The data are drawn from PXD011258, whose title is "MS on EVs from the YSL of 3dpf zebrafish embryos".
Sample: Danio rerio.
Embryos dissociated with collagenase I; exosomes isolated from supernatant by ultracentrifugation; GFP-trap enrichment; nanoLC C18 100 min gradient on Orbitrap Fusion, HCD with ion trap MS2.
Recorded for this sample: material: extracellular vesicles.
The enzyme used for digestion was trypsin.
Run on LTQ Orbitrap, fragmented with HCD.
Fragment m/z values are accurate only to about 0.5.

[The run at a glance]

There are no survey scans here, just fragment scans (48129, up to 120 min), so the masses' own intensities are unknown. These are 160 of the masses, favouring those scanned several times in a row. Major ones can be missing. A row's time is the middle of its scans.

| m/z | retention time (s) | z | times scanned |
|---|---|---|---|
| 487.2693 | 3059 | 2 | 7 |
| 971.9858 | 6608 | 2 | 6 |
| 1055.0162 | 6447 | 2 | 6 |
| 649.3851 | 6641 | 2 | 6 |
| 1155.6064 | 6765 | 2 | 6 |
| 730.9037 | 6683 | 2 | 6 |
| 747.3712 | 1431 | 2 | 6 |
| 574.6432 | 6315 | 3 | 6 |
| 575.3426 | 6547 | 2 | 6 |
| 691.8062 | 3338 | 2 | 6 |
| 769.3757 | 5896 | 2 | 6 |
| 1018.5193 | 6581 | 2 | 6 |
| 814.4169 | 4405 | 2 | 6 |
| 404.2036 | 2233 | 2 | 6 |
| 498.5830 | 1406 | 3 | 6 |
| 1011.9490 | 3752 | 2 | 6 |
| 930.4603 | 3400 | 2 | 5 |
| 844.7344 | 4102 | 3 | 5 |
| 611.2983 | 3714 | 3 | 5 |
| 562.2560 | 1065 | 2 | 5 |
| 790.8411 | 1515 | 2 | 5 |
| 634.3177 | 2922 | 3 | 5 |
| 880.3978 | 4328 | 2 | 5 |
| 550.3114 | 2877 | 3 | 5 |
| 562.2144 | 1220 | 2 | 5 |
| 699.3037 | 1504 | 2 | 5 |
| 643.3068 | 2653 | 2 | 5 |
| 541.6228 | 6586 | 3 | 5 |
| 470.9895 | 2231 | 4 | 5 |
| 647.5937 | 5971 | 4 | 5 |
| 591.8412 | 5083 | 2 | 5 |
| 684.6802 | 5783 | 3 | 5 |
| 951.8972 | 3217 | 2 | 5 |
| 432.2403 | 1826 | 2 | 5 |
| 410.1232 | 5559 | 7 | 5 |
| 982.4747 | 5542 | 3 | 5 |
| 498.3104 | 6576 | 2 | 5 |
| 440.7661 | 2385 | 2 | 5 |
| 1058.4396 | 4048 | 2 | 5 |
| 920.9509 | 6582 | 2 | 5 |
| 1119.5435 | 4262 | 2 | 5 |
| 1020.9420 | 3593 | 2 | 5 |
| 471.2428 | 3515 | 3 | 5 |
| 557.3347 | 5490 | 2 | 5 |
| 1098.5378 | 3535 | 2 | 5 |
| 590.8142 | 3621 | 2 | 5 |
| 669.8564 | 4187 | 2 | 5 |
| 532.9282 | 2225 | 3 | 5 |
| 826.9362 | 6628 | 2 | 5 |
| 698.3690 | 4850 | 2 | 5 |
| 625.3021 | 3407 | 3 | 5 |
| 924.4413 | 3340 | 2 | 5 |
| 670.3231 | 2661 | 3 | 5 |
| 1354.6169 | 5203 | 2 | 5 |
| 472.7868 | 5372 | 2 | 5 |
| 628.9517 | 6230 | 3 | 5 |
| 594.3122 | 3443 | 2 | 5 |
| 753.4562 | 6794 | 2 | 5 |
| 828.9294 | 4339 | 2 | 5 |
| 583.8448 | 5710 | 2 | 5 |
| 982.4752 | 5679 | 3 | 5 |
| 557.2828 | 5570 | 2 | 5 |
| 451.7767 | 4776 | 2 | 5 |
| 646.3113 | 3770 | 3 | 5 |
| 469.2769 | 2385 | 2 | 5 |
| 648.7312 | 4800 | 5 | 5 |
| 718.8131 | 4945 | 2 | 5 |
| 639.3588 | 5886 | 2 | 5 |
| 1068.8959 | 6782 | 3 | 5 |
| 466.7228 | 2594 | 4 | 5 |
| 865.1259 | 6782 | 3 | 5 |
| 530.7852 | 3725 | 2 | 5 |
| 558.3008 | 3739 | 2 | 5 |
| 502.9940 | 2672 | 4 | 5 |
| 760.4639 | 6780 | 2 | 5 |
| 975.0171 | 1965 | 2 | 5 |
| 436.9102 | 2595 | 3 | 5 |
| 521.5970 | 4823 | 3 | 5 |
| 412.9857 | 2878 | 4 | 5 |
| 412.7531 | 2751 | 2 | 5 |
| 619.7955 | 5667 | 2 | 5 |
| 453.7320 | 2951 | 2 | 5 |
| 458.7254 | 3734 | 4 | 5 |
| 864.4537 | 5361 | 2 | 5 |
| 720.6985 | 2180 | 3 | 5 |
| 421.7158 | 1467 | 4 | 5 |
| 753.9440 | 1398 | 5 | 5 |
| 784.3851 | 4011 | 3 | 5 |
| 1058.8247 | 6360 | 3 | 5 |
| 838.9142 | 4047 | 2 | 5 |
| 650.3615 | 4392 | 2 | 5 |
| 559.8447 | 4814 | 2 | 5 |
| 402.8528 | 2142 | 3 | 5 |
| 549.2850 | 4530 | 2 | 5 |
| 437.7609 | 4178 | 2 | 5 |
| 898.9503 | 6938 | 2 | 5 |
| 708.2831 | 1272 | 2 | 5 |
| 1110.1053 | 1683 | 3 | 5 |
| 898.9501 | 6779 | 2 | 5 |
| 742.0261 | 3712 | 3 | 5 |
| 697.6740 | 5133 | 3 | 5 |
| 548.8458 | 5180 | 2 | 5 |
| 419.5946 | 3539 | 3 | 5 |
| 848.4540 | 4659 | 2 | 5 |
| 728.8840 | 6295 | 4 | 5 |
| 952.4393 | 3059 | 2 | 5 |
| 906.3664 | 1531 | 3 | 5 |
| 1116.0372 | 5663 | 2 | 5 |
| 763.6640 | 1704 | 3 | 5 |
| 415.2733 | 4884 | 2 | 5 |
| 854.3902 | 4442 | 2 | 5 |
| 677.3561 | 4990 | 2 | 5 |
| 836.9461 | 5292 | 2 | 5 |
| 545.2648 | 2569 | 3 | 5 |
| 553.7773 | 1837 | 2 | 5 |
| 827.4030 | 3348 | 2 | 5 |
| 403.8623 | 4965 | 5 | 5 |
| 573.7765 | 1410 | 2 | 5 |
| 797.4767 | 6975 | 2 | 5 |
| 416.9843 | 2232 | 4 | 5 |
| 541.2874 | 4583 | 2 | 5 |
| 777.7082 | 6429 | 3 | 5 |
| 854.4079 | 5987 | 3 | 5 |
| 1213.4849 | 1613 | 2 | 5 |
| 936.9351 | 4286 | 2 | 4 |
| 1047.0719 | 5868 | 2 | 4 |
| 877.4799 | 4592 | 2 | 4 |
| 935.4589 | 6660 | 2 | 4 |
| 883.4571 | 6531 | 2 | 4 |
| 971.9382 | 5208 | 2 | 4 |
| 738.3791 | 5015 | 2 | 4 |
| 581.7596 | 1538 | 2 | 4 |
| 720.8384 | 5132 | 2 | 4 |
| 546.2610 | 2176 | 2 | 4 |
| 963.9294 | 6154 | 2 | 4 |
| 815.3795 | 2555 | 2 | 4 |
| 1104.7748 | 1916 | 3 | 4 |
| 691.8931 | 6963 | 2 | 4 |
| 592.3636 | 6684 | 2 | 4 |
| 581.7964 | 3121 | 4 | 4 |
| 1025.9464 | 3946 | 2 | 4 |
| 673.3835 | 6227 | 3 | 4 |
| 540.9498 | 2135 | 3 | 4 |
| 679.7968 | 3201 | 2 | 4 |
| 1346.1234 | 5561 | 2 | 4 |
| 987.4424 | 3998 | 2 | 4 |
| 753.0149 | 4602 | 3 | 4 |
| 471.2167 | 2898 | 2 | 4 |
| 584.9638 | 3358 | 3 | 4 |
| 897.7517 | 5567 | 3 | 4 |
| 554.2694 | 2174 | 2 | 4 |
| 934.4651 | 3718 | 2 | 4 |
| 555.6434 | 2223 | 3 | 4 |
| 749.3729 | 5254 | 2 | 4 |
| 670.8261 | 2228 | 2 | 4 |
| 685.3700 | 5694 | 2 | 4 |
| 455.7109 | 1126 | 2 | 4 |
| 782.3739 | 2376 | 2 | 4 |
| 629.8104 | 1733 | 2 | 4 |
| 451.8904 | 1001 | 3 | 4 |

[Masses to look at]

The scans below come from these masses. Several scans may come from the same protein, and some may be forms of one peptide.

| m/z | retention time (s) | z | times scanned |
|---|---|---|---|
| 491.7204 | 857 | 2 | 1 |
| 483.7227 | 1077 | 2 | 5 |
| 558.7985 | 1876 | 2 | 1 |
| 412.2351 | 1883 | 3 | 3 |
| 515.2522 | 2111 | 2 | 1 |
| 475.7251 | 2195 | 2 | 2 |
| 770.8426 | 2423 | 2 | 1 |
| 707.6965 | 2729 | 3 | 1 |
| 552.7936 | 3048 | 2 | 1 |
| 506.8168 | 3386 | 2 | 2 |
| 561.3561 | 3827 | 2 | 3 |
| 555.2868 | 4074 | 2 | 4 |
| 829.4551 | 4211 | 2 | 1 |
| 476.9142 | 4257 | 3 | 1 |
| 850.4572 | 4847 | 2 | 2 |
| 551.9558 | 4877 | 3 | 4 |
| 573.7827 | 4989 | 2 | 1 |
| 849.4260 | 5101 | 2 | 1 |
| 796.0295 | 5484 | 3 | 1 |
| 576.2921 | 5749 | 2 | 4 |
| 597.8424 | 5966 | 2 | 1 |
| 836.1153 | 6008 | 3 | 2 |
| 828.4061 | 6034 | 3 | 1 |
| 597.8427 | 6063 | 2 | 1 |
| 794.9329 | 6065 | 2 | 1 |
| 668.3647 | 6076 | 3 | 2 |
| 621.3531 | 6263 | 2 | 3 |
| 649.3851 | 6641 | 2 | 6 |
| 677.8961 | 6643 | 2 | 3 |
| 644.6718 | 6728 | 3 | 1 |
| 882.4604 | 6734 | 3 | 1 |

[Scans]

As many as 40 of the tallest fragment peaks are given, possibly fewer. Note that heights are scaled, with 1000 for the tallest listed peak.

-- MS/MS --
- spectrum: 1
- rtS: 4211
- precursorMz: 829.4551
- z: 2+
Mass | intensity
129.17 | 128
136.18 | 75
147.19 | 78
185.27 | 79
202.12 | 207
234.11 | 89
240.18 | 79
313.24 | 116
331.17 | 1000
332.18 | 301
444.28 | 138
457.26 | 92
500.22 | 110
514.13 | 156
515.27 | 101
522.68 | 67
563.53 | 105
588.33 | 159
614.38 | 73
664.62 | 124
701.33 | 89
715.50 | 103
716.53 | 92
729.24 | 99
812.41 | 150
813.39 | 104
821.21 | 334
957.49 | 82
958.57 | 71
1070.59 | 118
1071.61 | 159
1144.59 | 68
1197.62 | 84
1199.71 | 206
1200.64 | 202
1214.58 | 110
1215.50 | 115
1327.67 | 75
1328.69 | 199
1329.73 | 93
Proposed peptide: NSEKELELTVALPSK (very strong)
Ion assignments: 129.17 is y1-H2O; 147.19 is y1; 185.27 is b2-NH3; 202.12 is b2; 234.11 is y2; 313.24 is y3-H2O or b3-H2O; 331.17 is y3 or b3; 444.28 is y4; 522.68 is b9++; 588.33 is b5; 614.38 is y6; 664.62 is y12++ or b12++; 701.33 is b6; 715.50 is y7; 729.24 is y13++; 812.41 is b7-H2O; 957.49 is y9; 1070.59 is y10; 1197.62 is b11-NH3; 1199.71 is y11; 1214.58 is b11; 1327.67 is b12

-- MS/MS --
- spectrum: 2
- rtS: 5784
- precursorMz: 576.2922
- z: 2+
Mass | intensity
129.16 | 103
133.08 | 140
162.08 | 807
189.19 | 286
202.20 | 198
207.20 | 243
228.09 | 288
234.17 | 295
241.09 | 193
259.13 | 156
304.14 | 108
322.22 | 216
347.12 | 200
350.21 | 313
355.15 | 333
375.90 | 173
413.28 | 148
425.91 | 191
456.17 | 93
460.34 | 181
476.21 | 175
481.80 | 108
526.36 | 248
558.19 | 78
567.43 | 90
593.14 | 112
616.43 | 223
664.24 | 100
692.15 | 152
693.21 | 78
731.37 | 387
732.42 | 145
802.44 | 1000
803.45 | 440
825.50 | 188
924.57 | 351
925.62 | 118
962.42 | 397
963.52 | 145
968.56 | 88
Proposed peptide: [Acetyl]-FC[Carbamidomethyl]ADGVLLSK (strong)
Ion assignments: 129.16 is y1-H2O; 162.08 is a1; 234.17 is y2; 322.22 is a2; 347.12 is y3; 350.21 is b2; 460.34 is y4; 481.80 is y9++; 567.43 is p-H2O++; 593.14 is b5; 616.43 is y6; 692.15 is b6; 693.21 is b6 13C; 731.37 is y7; 732.42 is y7 13C; 802.44 is y8; 803.45 is y8 13C; 962.42 is y9; 963.52 is y9 13C

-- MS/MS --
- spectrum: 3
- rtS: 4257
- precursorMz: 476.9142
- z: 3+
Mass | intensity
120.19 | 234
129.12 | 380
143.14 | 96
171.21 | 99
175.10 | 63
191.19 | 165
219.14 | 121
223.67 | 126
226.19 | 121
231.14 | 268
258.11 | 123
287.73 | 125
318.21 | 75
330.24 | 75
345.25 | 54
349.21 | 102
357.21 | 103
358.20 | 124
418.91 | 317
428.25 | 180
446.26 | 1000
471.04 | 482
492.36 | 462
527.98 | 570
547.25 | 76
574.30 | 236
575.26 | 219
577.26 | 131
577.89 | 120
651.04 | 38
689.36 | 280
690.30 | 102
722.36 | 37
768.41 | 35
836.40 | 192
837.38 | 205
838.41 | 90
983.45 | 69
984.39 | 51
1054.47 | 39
Proposed peptide: QFVAFFDKPSSR (very strong)
Ion assignments: 120.19 is imm. F; 175.10 is y1; 223.67 is y4++ or b4++; 258.11 is b2-H2O; 287.73 is y5++; 345.25 is y6++; 349.21 is y3; 357.21 is b3-H2O; 358.20 is b3-NH3; 418.91 is y7++; 446.26 is y4 or b4; 471.04 is p-H2O+++; 492.36 is y8++ or b8++; 527.98 is y9++; 574.30 is y5; 577.26 is y10++; 651.04 is y11++; 689.36 is y6; 690.30 is y6 13C; 722.36 is b6-H2O; 836.40 is y7; 837.38 is b7-H2O; 838.41 is b7-H2O 13C; 1054.47 is y9

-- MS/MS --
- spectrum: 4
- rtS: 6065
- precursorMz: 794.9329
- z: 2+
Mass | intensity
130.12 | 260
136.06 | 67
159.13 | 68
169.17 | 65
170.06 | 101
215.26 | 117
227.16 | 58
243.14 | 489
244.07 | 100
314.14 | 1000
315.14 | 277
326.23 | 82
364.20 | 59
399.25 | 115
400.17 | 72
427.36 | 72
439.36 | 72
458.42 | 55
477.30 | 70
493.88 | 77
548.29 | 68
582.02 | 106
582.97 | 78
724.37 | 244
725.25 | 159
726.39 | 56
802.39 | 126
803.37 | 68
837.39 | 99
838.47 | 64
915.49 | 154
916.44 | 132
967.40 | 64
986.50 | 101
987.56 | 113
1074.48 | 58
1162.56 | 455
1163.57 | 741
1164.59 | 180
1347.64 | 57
Proposed peptide: IEALPVELPEHIASA (strong)
Ion assignments: 159.13 is y2-H2O; 215.26 is a2; 243.14 is b2; 314.14 is b3; 399.25 is a4; 427.36 is b4; 582.02 is y11++; 724.37 is y7; 837.39 is y8; 838.47 is y8 13C; 1162.56 is y11

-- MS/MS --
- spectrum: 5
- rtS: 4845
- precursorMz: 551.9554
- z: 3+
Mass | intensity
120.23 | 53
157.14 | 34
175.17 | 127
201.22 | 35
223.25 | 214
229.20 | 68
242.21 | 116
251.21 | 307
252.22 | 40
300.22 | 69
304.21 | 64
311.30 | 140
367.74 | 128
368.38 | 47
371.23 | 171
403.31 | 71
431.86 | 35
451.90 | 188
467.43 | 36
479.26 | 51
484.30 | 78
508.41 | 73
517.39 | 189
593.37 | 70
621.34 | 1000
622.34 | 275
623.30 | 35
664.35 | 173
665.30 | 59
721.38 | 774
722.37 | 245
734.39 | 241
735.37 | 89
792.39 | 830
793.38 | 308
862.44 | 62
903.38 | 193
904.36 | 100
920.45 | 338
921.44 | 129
Proposed peptide: HIPMAALQAGFNVER (very strong)
Ion assignments: 120.23 is imm. F; 157.14 is y1-H2O; 175.17 is y1; 223.25 is a2; 251.21 is b2; 304.21 is y2; 311.30 is b6++; 367.74 is b7++; 403.31 is y3; 431.86 is b8++; 451.90 is y8-H2O++; 467.43 is b9++; 479.26 is b4; 508.41 is y9-H2O++; 517.39 is y4 or y9++; 593.37 is a6; 621.34 is b6; 622.34 is b6 13C; 664.35 is y5; 665.30 is y5 13C; 721.38 is y6; 722.37 is y6 13C; 734.39 is b7; 735.37 is b7 13C; 792.39 is y7; 793.38 is y7 13C; 862.44 is b8; 920.45 is y8; 921.44 is y8 13C

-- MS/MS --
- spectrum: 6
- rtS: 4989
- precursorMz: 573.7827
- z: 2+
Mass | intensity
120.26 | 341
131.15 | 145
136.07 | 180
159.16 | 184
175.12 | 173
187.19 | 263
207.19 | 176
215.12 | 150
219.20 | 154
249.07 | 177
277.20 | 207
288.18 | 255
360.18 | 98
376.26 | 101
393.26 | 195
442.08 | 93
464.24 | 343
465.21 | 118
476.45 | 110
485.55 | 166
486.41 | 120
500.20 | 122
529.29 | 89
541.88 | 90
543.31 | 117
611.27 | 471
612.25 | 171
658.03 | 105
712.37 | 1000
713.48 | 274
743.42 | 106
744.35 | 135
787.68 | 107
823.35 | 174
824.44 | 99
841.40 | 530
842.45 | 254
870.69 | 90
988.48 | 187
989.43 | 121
Proposed peptide: ASFETFAFAR (very strong)
Ion assignments: 120.26 is imm. F; 131.15 is a2; 159.16 is b2; 175.12 is y1; 288.18 is b3-H2O; 376.26 is y3-NH3; 393.26 is y3; 464.24 is y4; 465.21 is y4 13C; 611.27 is y5; 612.25 is y5 13C; 712.37 is y6; 713.48 is y6 13C; 823.35 is y7-H2O; 824.44 is y7-H2O 13C; 841.40 is y7; 842.45 is y7 13C; 988.48 is y8; 989.43 is y8 13C

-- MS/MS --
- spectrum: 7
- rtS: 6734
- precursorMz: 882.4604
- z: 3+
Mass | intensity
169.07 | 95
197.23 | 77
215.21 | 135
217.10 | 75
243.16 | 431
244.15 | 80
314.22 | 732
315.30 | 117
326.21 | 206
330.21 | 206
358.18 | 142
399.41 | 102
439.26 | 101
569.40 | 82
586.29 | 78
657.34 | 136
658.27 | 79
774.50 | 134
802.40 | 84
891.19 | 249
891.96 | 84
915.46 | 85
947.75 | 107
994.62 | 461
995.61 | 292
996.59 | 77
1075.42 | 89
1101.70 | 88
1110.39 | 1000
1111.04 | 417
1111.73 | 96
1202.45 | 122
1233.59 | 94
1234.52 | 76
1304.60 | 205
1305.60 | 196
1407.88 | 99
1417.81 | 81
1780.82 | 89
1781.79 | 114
Compared with scan 4, the neutral mass is about 1056.51 Da heavier. The peaks in common include that scan's b2 and b3. Shifted by that mass, divided by the ion's charge: scan 4's y7 to 1780.82 (y16 here), y11++ to 1110.39 (y20++ here).
Proposed peptide: IEALPVELPEHIASASFETFAFAR (strong)
Ion assignments: 197.23 is y3++; 215.21 is a2; 243.16 is b2; 314.22 is b3; 399.41 is a4; 891.19 is y16++; 947.75 is y17++; 1075.42 is y9; 1110.39 is y20++; 1202.45 is y22++; 1233.59 is y11; 1234.52 is y11 13C; 1304.60 is y12; 1305.60 is y12 13C; 1417.81 is y13; 1780.82 is y16; 1781.79 is y16 13C

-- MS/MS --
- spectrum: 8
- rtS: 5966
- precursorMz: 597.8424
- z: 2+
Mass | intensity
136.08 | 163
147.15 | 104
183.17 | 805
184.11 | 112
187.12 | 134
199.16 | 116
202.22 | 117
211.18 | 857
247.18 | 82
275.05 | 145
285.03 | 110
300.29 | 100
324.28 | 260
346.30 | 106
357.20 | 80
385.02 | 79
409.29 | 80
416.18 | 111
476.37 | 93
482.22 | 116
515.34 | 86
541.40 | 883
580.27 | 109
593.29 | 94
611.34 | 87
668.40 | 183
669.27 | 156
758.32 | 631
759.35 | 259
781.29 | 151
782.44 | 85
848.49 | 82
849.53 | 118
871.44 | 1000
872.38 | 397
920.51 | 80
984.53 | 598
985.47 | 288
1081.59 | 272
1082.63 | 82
Proposed peptide: LPIIFT[Formyl]TYAK (moderate); or LPIIFTT[Formyl]YAK (very weak)
Ion assignments under the best match: 136.08 is imm. Y; 147.15 is y1; 183.17 is a2; 211.18 is b2; 324.28 is b3; 409.29 is a4; 482.22 is y4; 541.40 is y9++; 593.29 is y5-H2O; 611.34 is y5; 758.32 is y6; 759.35 is y6 13C; 871.44 is y7; 872.38 is y7 13C; 984.53 is y8; 985.47 is y8 13C; 1081.59 is y9; 1082.63 is y9 13C

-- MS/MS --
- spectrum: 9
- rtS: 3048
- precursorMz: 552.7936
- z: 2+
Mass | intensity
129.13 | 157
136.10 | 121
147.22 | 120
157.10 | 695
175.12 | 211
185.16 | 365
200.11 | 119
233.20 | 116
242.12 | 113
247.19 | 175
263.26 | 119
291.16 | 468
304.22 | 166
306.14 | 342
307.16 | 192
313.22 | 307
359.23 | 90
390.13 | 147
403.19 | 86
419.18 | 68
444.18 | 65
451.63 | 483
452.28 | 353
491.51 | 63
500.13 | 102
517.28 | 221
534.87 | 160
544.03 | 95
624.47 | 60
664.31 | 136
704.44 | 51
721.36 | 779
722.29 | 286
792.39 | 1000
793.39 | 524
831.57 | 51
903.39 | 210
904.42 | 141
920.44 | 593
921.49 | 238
Relative to scan 5, the neutral mass is about 549.27 Da lighter. Recurring here: scan 5's y1, y2, y3, y5, y6, y7 and y8. Shifted by that mass: that scan's b7 to 185.16 (b2 here), b8 to 313.22 (b3 here).
Proposed peptide: ALQAGFNVER (very strong)
Ion assignments: 157.10 is a2; 175.12 is y1; 185.16 is b2; 304.22 is y2; 313.22 is b3; 403.19 is y3; 517.28 is y4; 544.03 is p-H2O++; 664.31 is y5; 704.44 is y6-NH3; 721.36 is y6; 722.29 is y6 13C; 792.39 is y7; 793.39 is y7 13C; 903.39 is y8-NH3; 904.42 is y8-NH3 13C; 920.44 is y8; 921.49 is y8 13C

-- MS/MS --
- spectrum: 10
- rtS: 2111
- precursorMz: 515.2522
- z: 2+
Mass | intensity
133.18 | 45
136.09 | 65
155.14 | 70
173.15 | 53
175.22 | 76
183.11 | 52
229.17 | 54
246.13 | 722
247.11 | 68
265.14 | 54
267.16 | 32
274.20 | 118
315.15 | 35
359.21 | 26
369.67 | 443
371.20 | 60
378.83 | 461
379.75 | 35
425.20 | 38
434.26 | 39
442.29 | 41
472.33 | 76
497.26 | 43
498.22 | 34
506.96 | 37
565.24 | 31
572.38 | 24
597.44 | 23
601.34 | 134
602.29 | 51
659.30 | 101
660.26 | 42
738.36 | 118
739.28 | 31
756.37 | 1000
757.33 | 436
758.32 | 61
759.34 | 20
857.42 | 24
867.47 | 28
Proposed peptide: C[Carbamidomethyl]LPGC[Carbamidomethyl]APVR (very strong)
Ion assignments: 133.18 is a1; 175.22 is y1; 246.13 is a2; 274.20 is y2 or b2; 378.83 is y7++; 425.20 is y4-NH3; 442.29 is y4; 659.30 is y6 or b6; 738.36 is b7-H2O; 756.37 is y7; 757.33 is y7 13C

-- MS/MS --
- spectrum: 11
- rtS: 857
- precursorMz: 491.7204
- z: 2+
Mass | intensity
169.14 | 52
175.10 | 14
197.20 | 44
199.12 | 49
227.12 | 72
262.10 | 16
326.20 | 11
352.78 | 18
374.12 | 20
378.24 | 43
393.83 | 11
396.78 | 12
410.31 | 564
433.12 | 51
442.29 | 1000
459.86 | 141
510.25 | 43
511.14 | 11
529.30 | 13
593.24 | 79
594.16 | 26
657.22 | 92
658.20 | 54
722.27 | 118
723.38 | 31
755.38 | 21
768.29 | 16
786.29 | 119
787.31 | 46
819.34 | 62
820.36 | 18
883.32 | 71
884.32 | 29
Proposed peptide: VPEM[Oxidation]TM[Oxidation]SR (very strong)
Ion assignments: 169.14 is a2; 175.10 is y1; 197.20 is b2; 262.10 is y2; 433.12 is y7-H2O++; 442.29 is y7++; 510.25 is y4; 511.14 is y4 13C; 657.22 is y5; 768.29 is y6-H2O; 786.29 is y6; 787.31 is y6 13C; 883.32 is y7; 884.32 is y7 13C

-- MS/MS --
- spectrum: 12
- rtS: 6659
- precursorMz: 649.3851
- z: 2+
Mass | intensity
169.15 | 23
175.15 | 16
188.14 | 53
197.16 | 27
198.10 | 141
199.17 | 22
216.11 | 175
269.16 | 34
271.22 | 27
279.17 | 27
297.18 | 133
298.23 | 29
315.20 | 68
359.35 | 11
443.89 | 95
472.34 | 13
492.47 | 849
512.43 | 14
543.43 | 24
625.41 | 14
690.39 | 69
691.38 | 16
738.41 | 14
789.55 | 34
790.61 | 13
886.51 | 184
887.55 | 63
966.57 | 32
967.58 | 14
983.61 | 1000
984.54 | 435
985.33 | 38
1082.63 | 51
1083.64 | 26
Proposed peptide: NTVPPVFAIIAR (very strong)
Ion assignments: 175.15 is y1; 188.14 is a2; 198.10 is b2-H2O; 216.11 is b2; 297.18 is b3-H2O; 315.20 is b3; 443.89 is y8++; 472.34 is y4; 492.47 is y9++; 543.43 is y5; 690.39 is y6; 691.38 is y6 13C; 738.41 is b7-NH3; 789.55 is y7; 790.61 is y7 13C; 886.51 is y8; 887.55 is y8 13C; 966.57 is y9-NH3; 967.58 is y9-NH3 13C; 983.61 is y9; 984.54 is y9 13C; 1082.63 is y10; 1083.64 is y10 13C

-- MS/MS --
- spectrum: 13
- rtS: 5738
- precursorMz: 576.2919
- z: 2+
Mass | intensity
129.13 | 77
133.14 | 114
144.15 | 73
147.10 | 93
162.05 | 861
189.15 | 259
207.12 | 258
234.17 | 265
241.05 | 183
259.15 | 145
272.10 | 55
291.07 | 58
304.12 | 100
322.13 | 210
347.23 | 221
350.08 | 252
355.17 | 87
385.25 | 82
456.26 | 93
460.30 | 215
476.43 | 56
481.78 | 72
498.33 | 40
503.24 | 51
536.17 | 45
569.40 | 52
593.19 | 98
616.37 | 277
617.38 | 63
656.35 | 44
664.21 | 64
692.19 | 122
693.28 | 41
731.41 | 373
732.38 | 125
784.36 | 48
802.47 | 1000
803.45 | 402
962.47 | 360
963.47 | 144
The same precursor as scan 2. The peaks in common include scan 2's y2, y3, y4, y6, y7, y8, y9 and y9++.
Proposed peptide: [Acetyl]-FC[Carbamidomethyl]ADGVLLSK (strong)
Ion assignments: 129.13 is y1-H2O; 147.10 is y1; 162.05 is a1; 234.17 is y2; 322.13 is a2; 347.23 is y3; 350.08 is b2; 460.30 is y4; 481.78 is y9++; 536.17 is b4; 593.19 is b5; 616.37 is y6; 617.38 is y6 13C; 664.21 is a6; 692.19 is b6; 693.28 is b6 13C; 731.41 is y7; 732.38 is y7 13C; 784.36 is y8-H2O; 802.47 is y8; 803.45 is y8 13C; 962.47 is y9; 963.47 is y9 13C

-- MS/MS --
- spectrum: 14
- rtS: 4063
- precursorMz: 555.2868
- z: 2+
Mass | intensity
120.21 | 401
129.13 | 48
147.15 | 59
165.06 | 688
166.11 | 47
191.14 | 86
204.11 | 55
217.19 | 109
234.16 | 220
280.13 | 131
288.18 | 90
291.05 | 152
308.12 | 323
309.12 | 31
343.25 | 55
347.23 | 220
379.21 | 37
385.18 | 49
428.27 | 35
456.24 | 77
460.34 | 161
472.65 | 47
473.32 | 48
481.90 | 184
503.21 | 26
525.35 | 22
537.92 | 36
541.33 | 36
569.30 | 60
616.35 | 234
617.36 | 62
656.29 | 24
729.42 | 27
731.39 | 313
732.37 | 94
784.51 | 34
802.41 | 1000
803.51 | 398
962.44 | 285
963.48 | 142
Compared with scan 13, the neutral mass is about 42.01 Da lighter. Recurring here: that scan's y2, y3, y4, y6, y7, y8, y9 and y9++. Moved by the same mass: scan 13's b2 to 308.12.
Proposed peptide: FC[Carbamidomethyl]ADGVLLSK (very strong)
Ion assignments: 129.13 is y1-H2O; 147.15 is y1; 217.19 is y2-NH3; 234.16 is y2; 280.13 is a2; 291.05 is b2-NH3; 308.12 is b2; 347.23 is y3; 379.21 is b3; 460.34 is y4; 481.90 is y9++; 541.33 is y5-H2O; 616.35 is y6; 617.36 is y6 13C; 731.39 is y7; 732.37 is y7 13C; 784.51 is y8-H2O; 802.41 is y8; 803.51 is y8 13C; 962.44 is y9; 963.48 is b9

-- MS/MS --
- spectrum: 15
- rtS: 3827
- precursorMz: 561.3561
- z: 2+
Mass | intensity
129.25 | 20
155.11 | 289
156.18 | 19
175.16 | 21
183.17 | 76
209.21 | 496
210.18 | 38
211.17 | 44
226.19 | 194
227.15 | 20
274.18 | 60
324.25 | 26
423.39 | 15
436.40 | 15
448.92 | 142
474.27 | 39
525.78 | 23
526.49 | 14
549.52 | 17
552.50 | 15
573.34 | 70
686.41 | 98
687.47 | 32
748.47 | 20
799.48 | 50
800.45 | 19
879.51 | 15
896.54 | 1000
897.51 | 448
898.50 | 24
Proposed peptide: [Delta:H(2)C(2)]-AKPLLVAEVR (moderate)
Ion assignments: 175.16 is y1; 209.21 is b2-NH3; 226.19 is b2; 274.18 is y2; 448.92 is y8++; 474.27 is y4; 573.34 is y5; 686.41 is y6; 687.47 is y6 13C; 799.48 is y7; 800.45 is y7 13C; 879.51 is y8-NH3; 896.54 is y8; 897.51 is y8 13C

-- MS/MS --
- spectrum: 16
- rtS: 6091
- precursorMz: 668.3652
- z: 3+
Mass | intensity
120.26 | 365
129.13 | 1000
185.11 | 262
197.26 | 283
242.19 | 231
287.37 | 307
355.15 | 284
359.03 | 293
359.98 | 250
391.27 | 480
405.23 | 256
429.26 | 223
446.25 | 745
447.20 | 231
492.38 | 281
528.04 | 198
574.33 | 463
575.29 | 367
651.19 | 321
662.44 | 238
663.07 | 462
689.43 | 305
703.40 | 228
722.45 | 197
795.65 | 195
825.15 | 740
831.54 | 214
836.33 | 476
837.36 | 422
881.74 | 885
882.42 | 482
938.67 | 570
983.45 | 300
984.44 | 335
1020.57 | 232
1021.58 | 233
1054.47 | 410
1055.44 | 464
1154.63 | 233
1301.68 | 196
Compared with scan 3, this peptide measures about 574.35 Da heavier. Shared peaks include scan 3's y5, y6, y7, y9, y9++ and y11++.
Proposed peptide: KLLGYQFVAFFDKPSSR (very strong)
Ion assignments: 242.19 is b2; 355.15 is b3; 446.25 is y4; 447.20 is y4 13C; 492.38 is y8++; 528.04 is y9++; 574.33 is y5; 651.19 is y11++; 662.44 is p-H2O+++; 689.43 is y6; 703.40 is b6; 825.15 is y14++; 836.33 is y7; 881.74 is y15++; 983.45 is y8; 1020.57 is b9; 1054.47 is y9

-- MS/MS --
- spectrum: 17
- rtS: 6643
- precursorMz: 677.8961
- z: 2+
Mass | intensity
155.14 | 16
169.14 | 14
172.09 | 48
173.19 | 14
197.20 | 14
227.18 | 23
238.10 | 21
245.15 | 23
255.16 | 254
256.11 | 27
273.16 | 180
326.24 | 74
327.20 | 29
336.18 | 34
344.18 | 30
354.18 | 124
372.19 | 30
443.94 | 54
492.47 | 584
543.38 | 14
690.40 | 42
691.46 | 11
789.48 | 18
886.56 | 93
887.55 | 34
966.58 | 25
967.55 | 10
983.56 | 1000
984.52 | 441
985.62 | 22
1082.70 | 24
Compared with scan 12, this peptide measures about 57.02 Da heavier. Shared peaks include that scan's y5, y6, y7, y8, y8++, y9, y9++ and y10. Moved by the same mass: that scan's b2 to 273.16 (b3 here), b3 to 372.19 (b4 here).
Proposed peptide: GNTVPPVFAIIAR (very strong)
Ion assignments: 155.14 is b2-NH3; 172.09 is b2; 245.15 is a3; 255.16 is b3-H2O; 273.16 is b3; 344.18 is a4; 354.18 is b4-H2O; 372.19 is b4; 443.94 is y8++; 492.47 is y9++; 543.38 is y5; 690.40 is y6; 691.46 is y6 13C; 789.48 is y7; 886.56 is y8; 887.55 is y8 13C; 966.58 is y9-NH3; 967.55 is y9-NH3 13C; 983.56 is y9; 984.52 is y9 13C; 1082.70 is y10

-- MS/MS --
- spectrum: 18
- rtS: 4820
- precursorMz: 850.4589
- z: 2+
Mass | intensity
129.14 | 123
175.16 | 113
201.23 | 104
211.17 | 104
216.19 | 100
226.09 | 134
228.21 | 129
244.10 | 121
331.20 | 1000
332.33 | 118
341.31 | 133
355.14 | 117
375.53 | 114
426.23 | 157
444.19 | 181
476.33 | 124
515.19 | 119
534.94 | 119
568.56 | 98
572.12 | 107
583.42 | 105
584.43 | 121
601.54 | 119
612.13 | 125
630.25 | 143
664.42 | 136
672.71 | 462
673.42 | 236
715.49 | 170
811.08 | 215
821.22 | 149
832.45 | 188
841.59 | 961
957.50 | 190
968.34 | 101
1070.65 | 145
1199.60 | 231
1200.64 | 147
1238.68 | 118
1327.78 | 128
Relative to scan 1, the neutral mass is about 42.01 Da heavier. Shared peaks include that scan's y4, y7, y9, y10 and y11. Moved by the same mass: that scan's b2 to 244.10, b5 to 630.25.
Proposed peptide: [Acetyl]-NSEKELELTVALPSK (strong)
Ion assignments: 129.14 is y1-H2O or a1; 216.19 is a2 or y2-H2O; 226.09 is b2-H2O; 244.10 is b2; 331.20 is y3; 355.14 is b3-H2O; 426.23 is y4-H2O; 444.19 is y4; 515.19 is y5; 612.13 is b5-H2O; 630.25 is b5; 664.42 is y12++; 715.49 is y7; 841.59 is p-H2O++; 957.50 is y9; 1070.65 is y10; 1199.60 is y11; 1200.64 is y11 13C; 1238.68 is b11-H2O; 1327.78 is y12

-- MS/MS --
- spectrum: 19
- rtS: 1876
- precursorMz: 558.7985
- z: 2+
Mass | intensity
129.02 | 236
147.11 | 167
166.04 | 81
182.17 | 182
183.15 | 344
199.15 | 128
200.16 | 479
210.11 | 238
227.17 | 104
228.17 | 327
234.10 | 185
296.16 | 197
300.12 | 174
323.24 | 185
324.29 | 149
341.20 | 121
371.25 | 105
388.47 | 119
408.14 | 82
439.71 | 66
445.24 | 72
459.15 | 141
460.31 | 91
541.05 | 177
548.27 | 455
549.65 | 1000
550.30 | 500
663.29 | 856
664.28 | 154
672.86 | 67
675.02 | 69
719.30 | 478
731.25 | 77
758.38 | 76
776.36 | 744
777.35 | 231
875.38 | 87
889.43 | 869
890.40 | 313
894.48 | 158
Proposed peptide: QVILN[Deamidated]GQESK (very strong)
Ion assignments: 129.02 is y1-H2O; 147.11 is y1; 200.16 is a2; 210.11 is b2-H2O; 228.17 is b2; 234.10 is y2; 323.24 is b3-H2O; 341.20 is b3; 445.24 is y8++; 548.27 is y5; 549.65 is p-H2O++; 663.29 is y6; 664.28 is y6 13C; 758.38 is y7-H2O; 776.36 is y7; 777.35 is y7 13C; 889.43 is y8; 890.40 is y8 13C

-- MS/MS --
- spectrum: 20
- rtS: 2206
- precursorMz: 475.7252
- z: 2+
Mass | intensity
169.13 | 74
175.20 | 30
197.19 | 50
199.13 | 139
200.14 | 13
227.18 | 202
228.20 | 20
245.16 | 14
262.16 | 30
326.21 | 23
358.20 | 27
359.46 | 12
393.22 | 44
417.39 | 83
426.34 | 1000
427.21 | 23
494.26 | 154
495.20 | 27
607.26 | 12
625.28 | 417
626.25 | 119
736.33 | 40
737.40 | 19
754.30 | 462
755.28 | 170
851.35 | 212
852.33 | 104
Relative to scan 11, the neutral mass is about 31.99 Da lighter. The peaks in common include scan 11's b2, y1 and y2. Moved by the same mass, divided by the ion's charge: scan 11's y5 to 625.28, y6 to 754.30, y7 to 851.35, y7++ to 426.34.
Proposed peptide: VPEMTMSR (very strong)
Ion assignments: 169.13 is a2; 175.20 is y1; 197.19 is b2; 245.16 is y2-NH3; 262.16 is y2; 326.21 is b3; 393.22 is y3; 417.39 is y7-H2O++; 426.34 is y7++; 494.26 is y4; 495.20 is y4 13C; 607.26 is y5-H2O; 625.28 is y5; 626.25 is y5 13C; 736.33 is y6-H2O; 754.30 is y6; 755.28 is y6 13C; 851.35 is y7; 852.33 is y7 13C

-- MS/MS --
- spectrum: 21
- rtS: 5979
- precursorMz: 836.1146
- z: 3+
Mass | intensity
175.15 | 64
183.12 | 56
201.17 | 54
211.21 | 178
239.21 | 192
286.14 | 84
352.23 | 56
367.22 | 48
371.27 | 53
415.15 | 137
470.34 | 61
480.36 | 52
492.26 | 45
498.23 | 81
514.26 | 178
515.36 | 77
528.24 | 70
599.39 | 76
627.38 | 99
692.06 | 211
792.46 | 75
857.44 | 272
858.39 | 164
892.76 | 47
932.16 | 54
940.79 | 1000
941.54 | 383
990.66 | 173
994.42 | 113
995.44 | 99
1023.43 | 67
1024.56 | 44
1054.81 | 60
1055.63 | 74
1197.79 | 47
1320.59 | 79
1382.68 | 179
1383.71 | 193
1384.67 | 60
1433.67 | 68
Proposed peptide: IN[Deamidated]GLEVPISSLPYQHPSGSIQIR (moderate); or INGLEVPISSLPYQHPSGSIQ[Deamidated]IR (very weak)
Ion assignments under the best match: 175.15 is y1; 201.17 is a2; 211.21 is b2-H2O; 286.14 is b3; 371.27 is a4; 498.23 is y9++; 528.24 is b5; 627.38 is b6; 692.06 is y12++; 857.44 is y8; 858.39 is y8 13C; 940.79 is y17++; 994.42 is y9; 1054.81 is y19++; 1382.68 is y12; 1383.71 is y12 13C

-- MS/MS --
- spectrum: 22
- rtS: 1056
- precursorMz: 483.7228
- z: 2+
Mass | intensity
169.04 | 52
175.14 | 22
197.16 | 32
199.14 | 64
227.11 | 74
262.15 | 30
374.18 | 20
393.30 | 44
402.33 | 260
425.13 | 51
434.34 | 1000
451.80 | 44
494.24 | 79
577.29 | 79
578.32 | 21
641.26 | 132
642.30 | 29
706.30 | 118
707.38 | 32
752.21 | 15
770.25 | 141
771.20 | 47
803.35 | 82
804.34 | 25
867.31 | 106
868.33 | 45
Against scan 11, the neutral mass is about 16.00 Da lighter. Shared peaks include scan 11's b2, y1 and y2. Shifted by that mass, divided by the ion's charge: scan 11's y4 to 494.24, y5 to 641.26, y6 to 770.25, y7 to 867.31, y7++ to 434.34.
Proposed peptide: VPEM[Oxidation]TMSR (very strong)
Ion assignments: 169.04 is a2; 175.14 is y1; 197.16 is b2; 262.15 is y2; 393.30 is y3; 425.13 is y7-H2O++; 434.34 is y7++; 494.24 is y4; 641.26 is y5; 642.30 is y5 13C; 770.25 is y6; 771.20 is y6 13C; 867.31 is y7; 868.33 is y7 13C

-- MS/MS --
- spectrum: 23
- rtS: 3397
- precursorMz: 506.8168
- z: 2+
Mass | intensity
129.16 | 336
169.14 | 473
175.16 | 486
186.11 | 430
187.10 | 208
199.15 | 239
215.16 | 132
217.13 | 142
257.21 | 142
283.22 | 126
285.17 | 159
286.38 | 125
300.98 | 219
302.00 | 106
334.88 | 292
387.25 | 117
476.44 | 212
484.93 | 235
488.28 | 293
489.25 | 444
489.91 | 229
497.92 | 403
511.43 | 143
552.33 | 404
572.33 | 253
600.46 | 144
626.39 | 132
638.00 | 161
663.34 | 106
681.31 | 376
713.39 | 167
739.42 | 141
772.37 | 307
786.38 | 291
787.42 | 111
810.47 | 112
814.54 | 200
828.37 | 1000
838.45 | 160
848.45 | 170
Proposed peptide: [Acetyl]-RTLNVIVR (moderate)
Ion assignments: 175.16 is y1; 199.15 is b1; 257.21 is y2-NH3; 283.22 is b2-NH3; 300.98 is y5++; 387.25 is y3; 497.92 is p-H2O++; 600.46 is y5; 626.39 is b5; 713.39 is y6; 739.42 is b6; 814.54 is y7; 838.45 is b7

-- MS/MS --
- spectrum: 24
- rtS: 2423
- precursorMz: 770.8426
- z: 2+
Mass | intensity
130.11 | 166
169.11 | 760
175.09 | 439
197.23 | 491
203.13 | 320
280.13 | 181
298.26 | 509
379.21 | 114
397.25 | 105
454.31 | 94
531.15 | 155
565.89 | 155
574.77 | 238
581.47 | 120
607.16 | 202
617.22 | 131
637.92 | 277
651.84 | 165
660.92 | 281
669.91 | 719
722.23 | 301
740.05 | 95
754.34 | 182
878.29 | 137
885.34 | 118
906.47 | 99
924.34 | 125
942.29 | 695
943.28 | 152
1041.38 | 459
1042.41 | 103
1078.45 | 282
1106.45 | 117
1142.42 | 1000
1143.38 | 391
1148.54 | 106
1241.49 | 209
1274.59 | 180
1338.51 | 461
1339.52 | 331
Proposed peptide: TTPVTVGYHC[Carbamidomethyl]M[Oxidation]STA (very strong)
Ion assignments: 175.09 is a2; 203.13 is b2; 660.92 is y12-H2O++; 669.91 is y12++; 722.23 is y6; 885.34 is y7; 924.34 is y8-H2O; 942.29 is y8; 943.28 is y8 13C; 1041.38 is y9; 1042.41 is y9 13C; 1142.42 is y10; 1143.38 is y10 13C; 1241.49 is y11; 1338.51 is y12; 1339.52 is y12 13C

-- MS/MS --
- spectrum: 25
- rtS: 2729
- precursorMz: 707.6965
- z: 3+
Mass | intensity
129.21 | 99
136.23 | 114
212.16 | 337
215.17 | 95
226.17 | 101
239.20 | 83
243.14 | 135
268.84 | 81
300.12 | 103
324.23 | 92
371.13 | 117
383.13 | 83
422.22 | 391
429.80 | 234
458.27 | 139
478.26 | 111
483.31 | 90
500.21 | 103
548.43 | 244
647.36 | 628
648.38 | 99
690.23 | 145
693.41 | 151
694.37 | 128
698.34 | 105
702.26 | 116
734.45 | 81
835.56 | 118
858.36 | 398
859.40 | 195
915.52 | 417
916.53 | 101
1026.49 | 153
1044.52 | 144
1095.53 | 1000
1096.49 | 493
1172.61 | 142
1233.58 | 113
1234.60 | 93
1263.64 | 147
Proposed peptide: HGVQPQPNPAPYTIQASSTK (strong)
Ion assignments: 324.23 is b6++; 422.22 is y4 or b4; 429.80 is b8++; 478.26 is b9++; 500.21 is y9++; 548.43 is y10++; 647.36 is b6; 648.38 is b6 13C; 734.45 is y7; 835.56 is y8; 858.36 is b8; 859.40 is b8 13C; 1026.49 is b10; 1095.53 is y10; 1096.49 is y10 13C; 1263.64 is y12

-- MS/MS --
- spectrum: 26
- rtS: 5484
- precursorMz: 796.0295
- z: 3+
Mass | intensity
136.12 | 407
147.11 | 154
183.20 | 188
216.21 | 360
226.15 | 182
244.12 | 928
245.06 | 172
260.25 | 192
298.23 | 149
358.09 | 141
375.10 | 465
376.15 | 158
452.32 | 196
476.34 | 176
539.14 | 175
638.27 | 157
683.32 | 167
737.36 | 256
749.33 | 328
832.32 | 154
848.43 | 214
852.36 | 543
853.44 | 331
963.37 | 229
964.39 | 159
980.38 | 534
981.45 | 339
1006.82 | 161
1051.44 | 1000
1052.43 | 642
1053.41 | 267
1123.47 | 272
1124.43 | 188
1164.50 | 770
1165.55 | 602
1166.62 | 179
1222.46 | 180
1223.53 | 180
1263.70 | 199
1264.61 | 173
Proposed peptide: NEMPISC[Carbamidomethyl]YQVLAQDC[Carbamidomethyl]TSELK (very strong)
Ion assignments: 136.12 is imm. Y; 147.11 is y1; 216.21 is a2; 226.15 is b2-H2O; 244.12 is b2; 260.25 is y2; 358.09 is b3-NH3; 375.10 is b3; 376.15 is b3 13C; 476.34 is y4; 737.36 is y6; 832.32 is b7; 852.36 is y7; 853.44 is y7 13C; 963.37 is y8-NH3; 964.39 is y8-NH3 13C; 980.38 is y8; 981.45 is y8 13C; 1006.82 is y17++; 1051.44 is y9; 1052.43 is y9 13C; 1123.47 is b9; 1124.43 is b9 13C; 1164.50 is y10; 1165.55 is y10 13C; 1222.46 is b10; 1263.70 is y11; 1264.61 is y11 13C

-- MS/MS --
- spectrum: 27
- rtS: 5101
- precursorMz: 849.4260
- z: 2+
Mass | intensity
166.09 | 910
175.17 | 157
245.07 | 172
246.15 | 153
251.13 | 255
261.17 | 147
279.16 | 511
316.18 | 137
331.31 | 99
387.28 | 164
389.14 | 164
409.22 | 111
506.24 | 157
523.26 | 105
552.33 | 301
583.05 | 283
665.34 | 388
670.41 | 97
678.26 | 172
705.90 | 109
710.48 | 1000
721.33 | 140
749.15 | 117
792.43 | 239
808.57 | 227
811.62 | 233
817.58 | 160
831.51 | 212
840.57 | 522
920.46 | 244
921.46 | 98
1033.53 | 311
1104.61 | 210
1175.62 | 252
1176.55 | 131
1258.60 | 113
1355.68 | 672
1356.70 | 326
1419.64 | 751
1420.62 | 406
Against scan 5, this peptide measures about 43.99 Da heavier. The peaks in common include that scan's y1, y6, y7 and y8. Shifted by that mass: scan 5's b4 to 523.26, b6 to 665.34.
Proposed peptide: [Formyl]-HIPM[Oxidation]AALQAGFNVER (moderate); or [Formyl]-HIP[Oxidation]MAALQAGFNVER (very weak)
Ion assignments under the best match: 166.09 is b1; 175.17 is y1; 251.13 is a2; 261.17 is b2-H2O; 279.16 is b2; 506.24 is b4-NH3; 523.26 is b4; 665.34 is b6; 710.48 is y13++; 721.33 is y6; 792.43 is y7; 840.57 is p-H2O++; 920.46 is y8; 921.46 is y8 13C; 1033.53 is y9; 1104.61 is y10; 1175.62 is y11; 1176.55 is y11 13C; 1419.64 is y13; 1420.62 is y13 13C

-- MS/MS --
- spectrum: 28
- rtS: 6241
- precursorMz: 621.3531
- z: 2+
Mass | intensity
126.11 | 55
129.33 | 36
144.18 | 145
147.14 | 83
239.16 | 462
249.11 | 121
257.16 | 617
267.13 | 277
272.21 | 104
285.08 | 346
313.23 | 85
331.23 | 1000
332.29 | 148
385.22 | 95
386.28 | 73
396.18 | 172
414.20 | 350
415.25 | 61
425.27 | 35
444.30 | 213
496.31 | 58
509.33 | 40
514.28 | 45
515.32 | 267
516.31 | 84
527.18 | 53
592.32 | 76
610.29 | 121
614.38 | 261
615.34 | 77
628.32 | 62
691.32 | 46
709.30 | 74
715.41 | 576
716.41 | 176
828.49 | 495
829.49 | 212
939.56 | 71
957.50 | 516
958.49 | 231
Relative to scan 18, the neutral mass is about 458.21 Da lighter. The peaks in common include scan 18's y3, y4, y5, y7 and y9.
Proposed peptide: [Acetyl]-ELELTVALPSK (moderate)
Ion assignments: 144.18 is a1; 147.14 is y1; 249.11 is y5-H2O++; 257.16 is a2; 267.13 is b2-H2O; 285.08 is b2; 313.23 is y3-H2O; 331.23 is y3; 396.18 is b3-H2O; 414.20 is b3; 415.25 is b3 13C; 444.30 is y4; 509.33 is b4-H2O; 515.32 is y5; 516.31 is y5 13C; 527.18 is b4; 610.29 is b5-H2O; 614.38 is y6; 615.34 is y6 13C; 628.32 is b5; 709.30 is b6-H2O; 715.41 is y7; 716.41 is y7 13C; 828.49 is y8; 829.49 is y8 13C; 939.56 is y9-H2O; 957.50 is y9; 958.49 is y9 13C

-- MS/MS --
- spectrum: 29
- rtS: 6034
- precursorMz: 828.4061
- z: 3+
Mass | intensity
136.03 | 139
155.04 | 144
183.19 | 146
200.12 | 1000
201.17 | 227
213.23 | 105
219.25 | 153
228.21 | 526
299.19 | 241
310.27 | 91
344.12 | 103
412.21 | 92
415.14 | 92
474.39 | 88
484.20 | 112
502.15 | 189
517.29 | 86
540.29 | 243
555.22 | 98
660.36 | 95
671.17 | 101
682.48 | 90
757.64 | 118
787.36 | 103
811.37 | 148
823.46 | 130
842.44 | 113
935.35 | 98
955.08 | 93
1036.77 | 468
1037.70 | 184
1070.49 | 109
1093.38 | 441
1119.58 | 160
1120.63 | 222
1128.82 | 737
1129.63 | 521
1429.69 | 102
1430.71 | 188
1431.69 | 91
Proposed peptide: NIALYNNNHPDFPMPIDQLEK (strong)
Ion assignments: 136.03 is imm. Y; 200.12 is a2; 228.21 is b2; 299.19 is b3; 412.21 is b4; 517.29 is y4; 842.44 is y7; 955.08 is y16++; 1036.77 is y17++; 1070.49 is y9; 1093.38 is y18++; 1119.58 is y19-H2O++; 1128.82 is y19++; 1429.69 is y12

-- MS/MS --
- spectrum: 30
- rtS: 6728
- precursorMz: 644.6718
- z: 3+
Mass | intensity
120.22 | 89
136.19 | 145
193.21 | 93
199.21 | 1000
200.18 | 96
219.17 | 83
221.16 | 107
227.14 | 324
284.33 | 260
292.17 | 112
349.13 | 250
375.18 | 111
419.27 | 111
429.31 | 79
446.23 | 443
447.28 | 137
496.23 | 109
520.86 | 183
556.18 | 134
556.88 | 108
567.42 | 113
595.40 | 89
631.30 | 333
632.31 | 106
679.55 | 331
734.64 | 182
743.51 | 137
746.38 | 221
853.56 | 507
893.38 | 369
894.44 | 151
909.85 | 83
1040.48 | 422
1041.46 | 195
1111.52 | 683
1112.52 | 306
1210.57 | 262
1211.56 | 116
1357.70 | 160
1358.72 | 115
Proposed peptide: LLGYQFVAFFDK[Carbamidomethyl]PSSR (moderate)
Ion assignments: 120.22 is imm. F; 136.19 is imm. Y; 199.21 is a2; 227.14 is b2; 349.13 is y3; 419.27 is a4; 446.23 is y4; 496.23 is y12+++; 520.86 is y8++; 556.18 is y9++; 631.30 is y5; 632.31 is y5 13C; 679.55 is y11++; 743.51 is y12++; 746.38 is y6; 853.56 is y14++; 893.38 is y7; 894.44 is y7 13C; 909.85 is y15++; 1040.48 is y8; 1041.46 is y8 13C; 1111.52 is y9; 1112.52 is y9 13C; 1210.57 is y10; 1211.56 is y10 13C; 1357.70 is y11; 1358.72 is y11 13C

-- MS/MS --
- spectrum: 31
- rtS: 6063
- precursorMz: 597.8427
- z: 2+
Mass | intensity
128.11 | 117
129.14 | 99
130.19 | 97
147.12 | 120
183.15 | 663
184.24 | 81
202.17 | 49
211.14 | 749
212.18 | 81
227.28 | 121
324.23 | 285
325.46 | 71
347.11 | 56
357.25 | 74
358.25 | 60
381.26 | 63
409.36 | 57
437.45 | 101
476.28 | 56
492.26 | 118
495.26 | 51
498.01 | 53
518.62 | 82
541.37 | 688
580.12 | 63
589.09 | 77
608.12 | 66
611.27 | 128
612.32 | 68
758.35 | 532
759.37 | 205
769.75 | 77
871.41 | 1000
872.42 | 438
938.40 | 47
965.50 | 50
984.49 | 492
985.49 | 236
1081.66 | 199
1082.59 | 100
Proposed peptide: LPIIFTT[Formyl]YAK (weak); or LPIIFT[Formyl]TYAK (very weak)
Ion assignments under the best match: 147.12 is y1; 183.15 is a2; 211.14 is b2; 324.23 is b3; 381.26 is y3; 409.36 is a4; 437.45 is b4; 492.26 is y4-H2O; 541.37 is y9++; 611.27 is y5; 612.32 is y5 13C; 758.35 is y6; 759.37 is y6 13C; 871.41 is y7; 872.42 is y7 13C; 984.49 is y8; 985.49 is y8 13C; 1081.66 is y9; 1082.59 is y9 13C

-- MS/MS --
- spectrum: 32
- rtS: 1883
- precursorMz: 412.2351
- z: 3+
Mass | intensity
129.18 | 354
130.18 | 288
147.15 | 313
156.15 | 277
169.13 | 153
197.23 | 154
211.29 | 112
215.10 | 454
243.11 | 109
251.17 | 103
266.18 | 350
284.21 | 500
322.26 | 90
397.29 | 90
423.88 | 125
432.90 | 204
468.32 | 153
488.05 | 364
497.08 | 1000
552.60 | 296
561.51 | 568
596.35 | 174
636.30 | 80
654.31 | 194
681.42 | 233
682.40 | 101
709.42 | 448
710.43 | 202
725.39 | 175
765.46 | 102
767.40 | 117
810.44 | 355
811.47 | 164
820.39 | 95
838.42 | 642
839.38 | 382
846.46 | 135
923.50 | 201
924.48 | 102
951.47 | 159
Proposed peptide: [Acetyl]-AEARPSIAIHK (strong)
Ion assignments: 129.18 is y1-H2O; 147.15 is y1; 215.10 is a2; 243.11 is b2; 266.18 is y2-H2O; 284.21 is y2; 397.29 is y3; 468.32 is y4; 497.08 is y9++; 561.51 is y10++; 636.30 is b6-H2O; 654.31 is b6; 765.46 is y7; 767.40 is b7; 820.39 is b8-H2O; 838.42 is b8; 839.38 is b8 13C; 951.47 is b9

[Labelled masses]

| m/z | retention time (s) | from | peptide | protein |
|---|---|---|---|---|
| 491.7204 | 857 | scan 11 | VPEM[Oxidation]TM[Oxidation]SR | vtg2 |
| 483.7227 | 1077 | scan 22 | VPEM[Oxidation]TMSR | vtg2 |
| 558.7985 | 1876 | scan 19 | QVILN[Deamidated]GQESK | vtg2 |
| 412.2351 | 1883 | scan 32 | [Acetyl]-AEARPSIAIHK | vtg2 |
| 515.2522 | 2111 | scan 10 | C[Carbamidomethyl]LPGC[Carbamidomethyl]APVR | vtg2 |
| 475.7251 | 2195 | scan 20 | VPEMTMSR | vtg2 |
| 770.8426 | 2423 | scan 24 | TTPVTVGYHC[Carbamidomethyl]M[Oxidation]STA | vtg2 |
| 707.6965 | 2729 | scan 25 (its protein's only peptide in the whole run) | HGVQPQPNPAPYTIQASSTK | si:dkey-251i10.2 (rests on one peptide) |
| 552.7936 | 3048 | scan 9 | ALQAGFNVER | vtg2 |
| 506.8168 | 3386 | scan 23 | [Acetyl]-RTLNVIVR (uncertain) | vtg2, if the peptide is right |
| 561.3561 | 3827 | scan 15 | [Delta:H(2)C(2)]-AKPLLVAEVR (uncertain) | vtg2, if the peptide is right |
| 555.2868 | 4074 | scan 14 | FC[Carbamidomethyl]ADGVLLSK | vtg2 |
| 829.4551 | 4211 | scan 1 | NSEKELELTVALPSK | vtg2 |
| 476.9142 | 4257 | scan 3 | QFVAFFDKPSSR | vtg2 |
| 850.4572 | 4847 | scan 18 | [Acetyl]-NSEKELELTVALPSK | vtg2 |
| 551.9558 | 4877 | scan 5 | HIPMAALQAGFNVER | vtg2 |
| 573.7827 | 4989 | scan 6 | ASFETFAFAR | vtg2 |
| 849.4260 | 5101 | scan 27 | [Formyl]-HIPM[Oxidation]AALQAGFNVER (site uncertain) | vtg2 |
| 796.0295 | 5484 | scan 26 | NEMPISC[Carbamidomethyl]YQVLAQDC[Carbamidomethyl]TSELK | vtg2 |
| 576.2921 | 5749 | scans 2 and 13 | [Acetyl]-FC[Carbamidomethyl]ADGVLLSK | vtg2 |
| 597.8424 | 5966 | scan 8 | LPIIFT[Formyl]TYAK (site uncertain) | vtg2 |
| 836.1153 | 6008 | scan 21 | IN[Deamidated]GLEVPISSLPYQHPSGSIQIR (site uncertain) | vtg2 |
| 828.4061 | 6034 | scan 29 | NIALYNNNHPDFPMPIDQLEK | dync1h1 |
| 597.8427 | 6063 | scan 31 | LPIIFTT[Formyl]YAK (site uncertain) | vtg2 |
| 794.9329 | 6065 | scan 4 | IEALPVELPEHIASA | vtg2 |
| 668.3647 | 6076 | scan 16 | KLLGYQFVAFFDKPSSR | vtg2 |
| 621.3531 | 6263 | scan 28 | [Acetyl]-ELELTVALPSK (uncertain) | vtg2, if the peptide is right |
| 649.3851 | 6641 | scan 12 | NTVPPVFAIIAR | vtg2 |
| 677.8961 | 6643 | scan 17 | GNTVPPVFAIIAR | vtg2 |
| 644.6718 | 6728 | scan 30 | LLGYQFVAFFDK[Carbamidomethyl]PSSR (uncertain) | vtg2, if the peptide is right |
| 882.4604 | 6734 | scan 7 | IEALPVELPEHIASASFETFAFAR | vtg2 |

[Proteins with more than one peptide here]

- Scans 1, 2, 3, 4, 5, 6, 7, 8, 9, 10, 11, 12, 13, 14, 16, 17, 18, 19, 20, 21, 22, 24, 26, 27, 31 and 32: 19 peptides of Vitellogenin 2 (vtg2, Q1MTC4). These scans cover residues 845-855, 897-920, 1162-1174, 1181-1197, 1213-1222, 1264-1273, 1278-1292, 1295-1309, 1318-1325, 1383-1402, 1440-1462, 1557-1566 and 1576-1598 of its 1631 residues. Scans 15, 23, 28 and 30 may belong here too.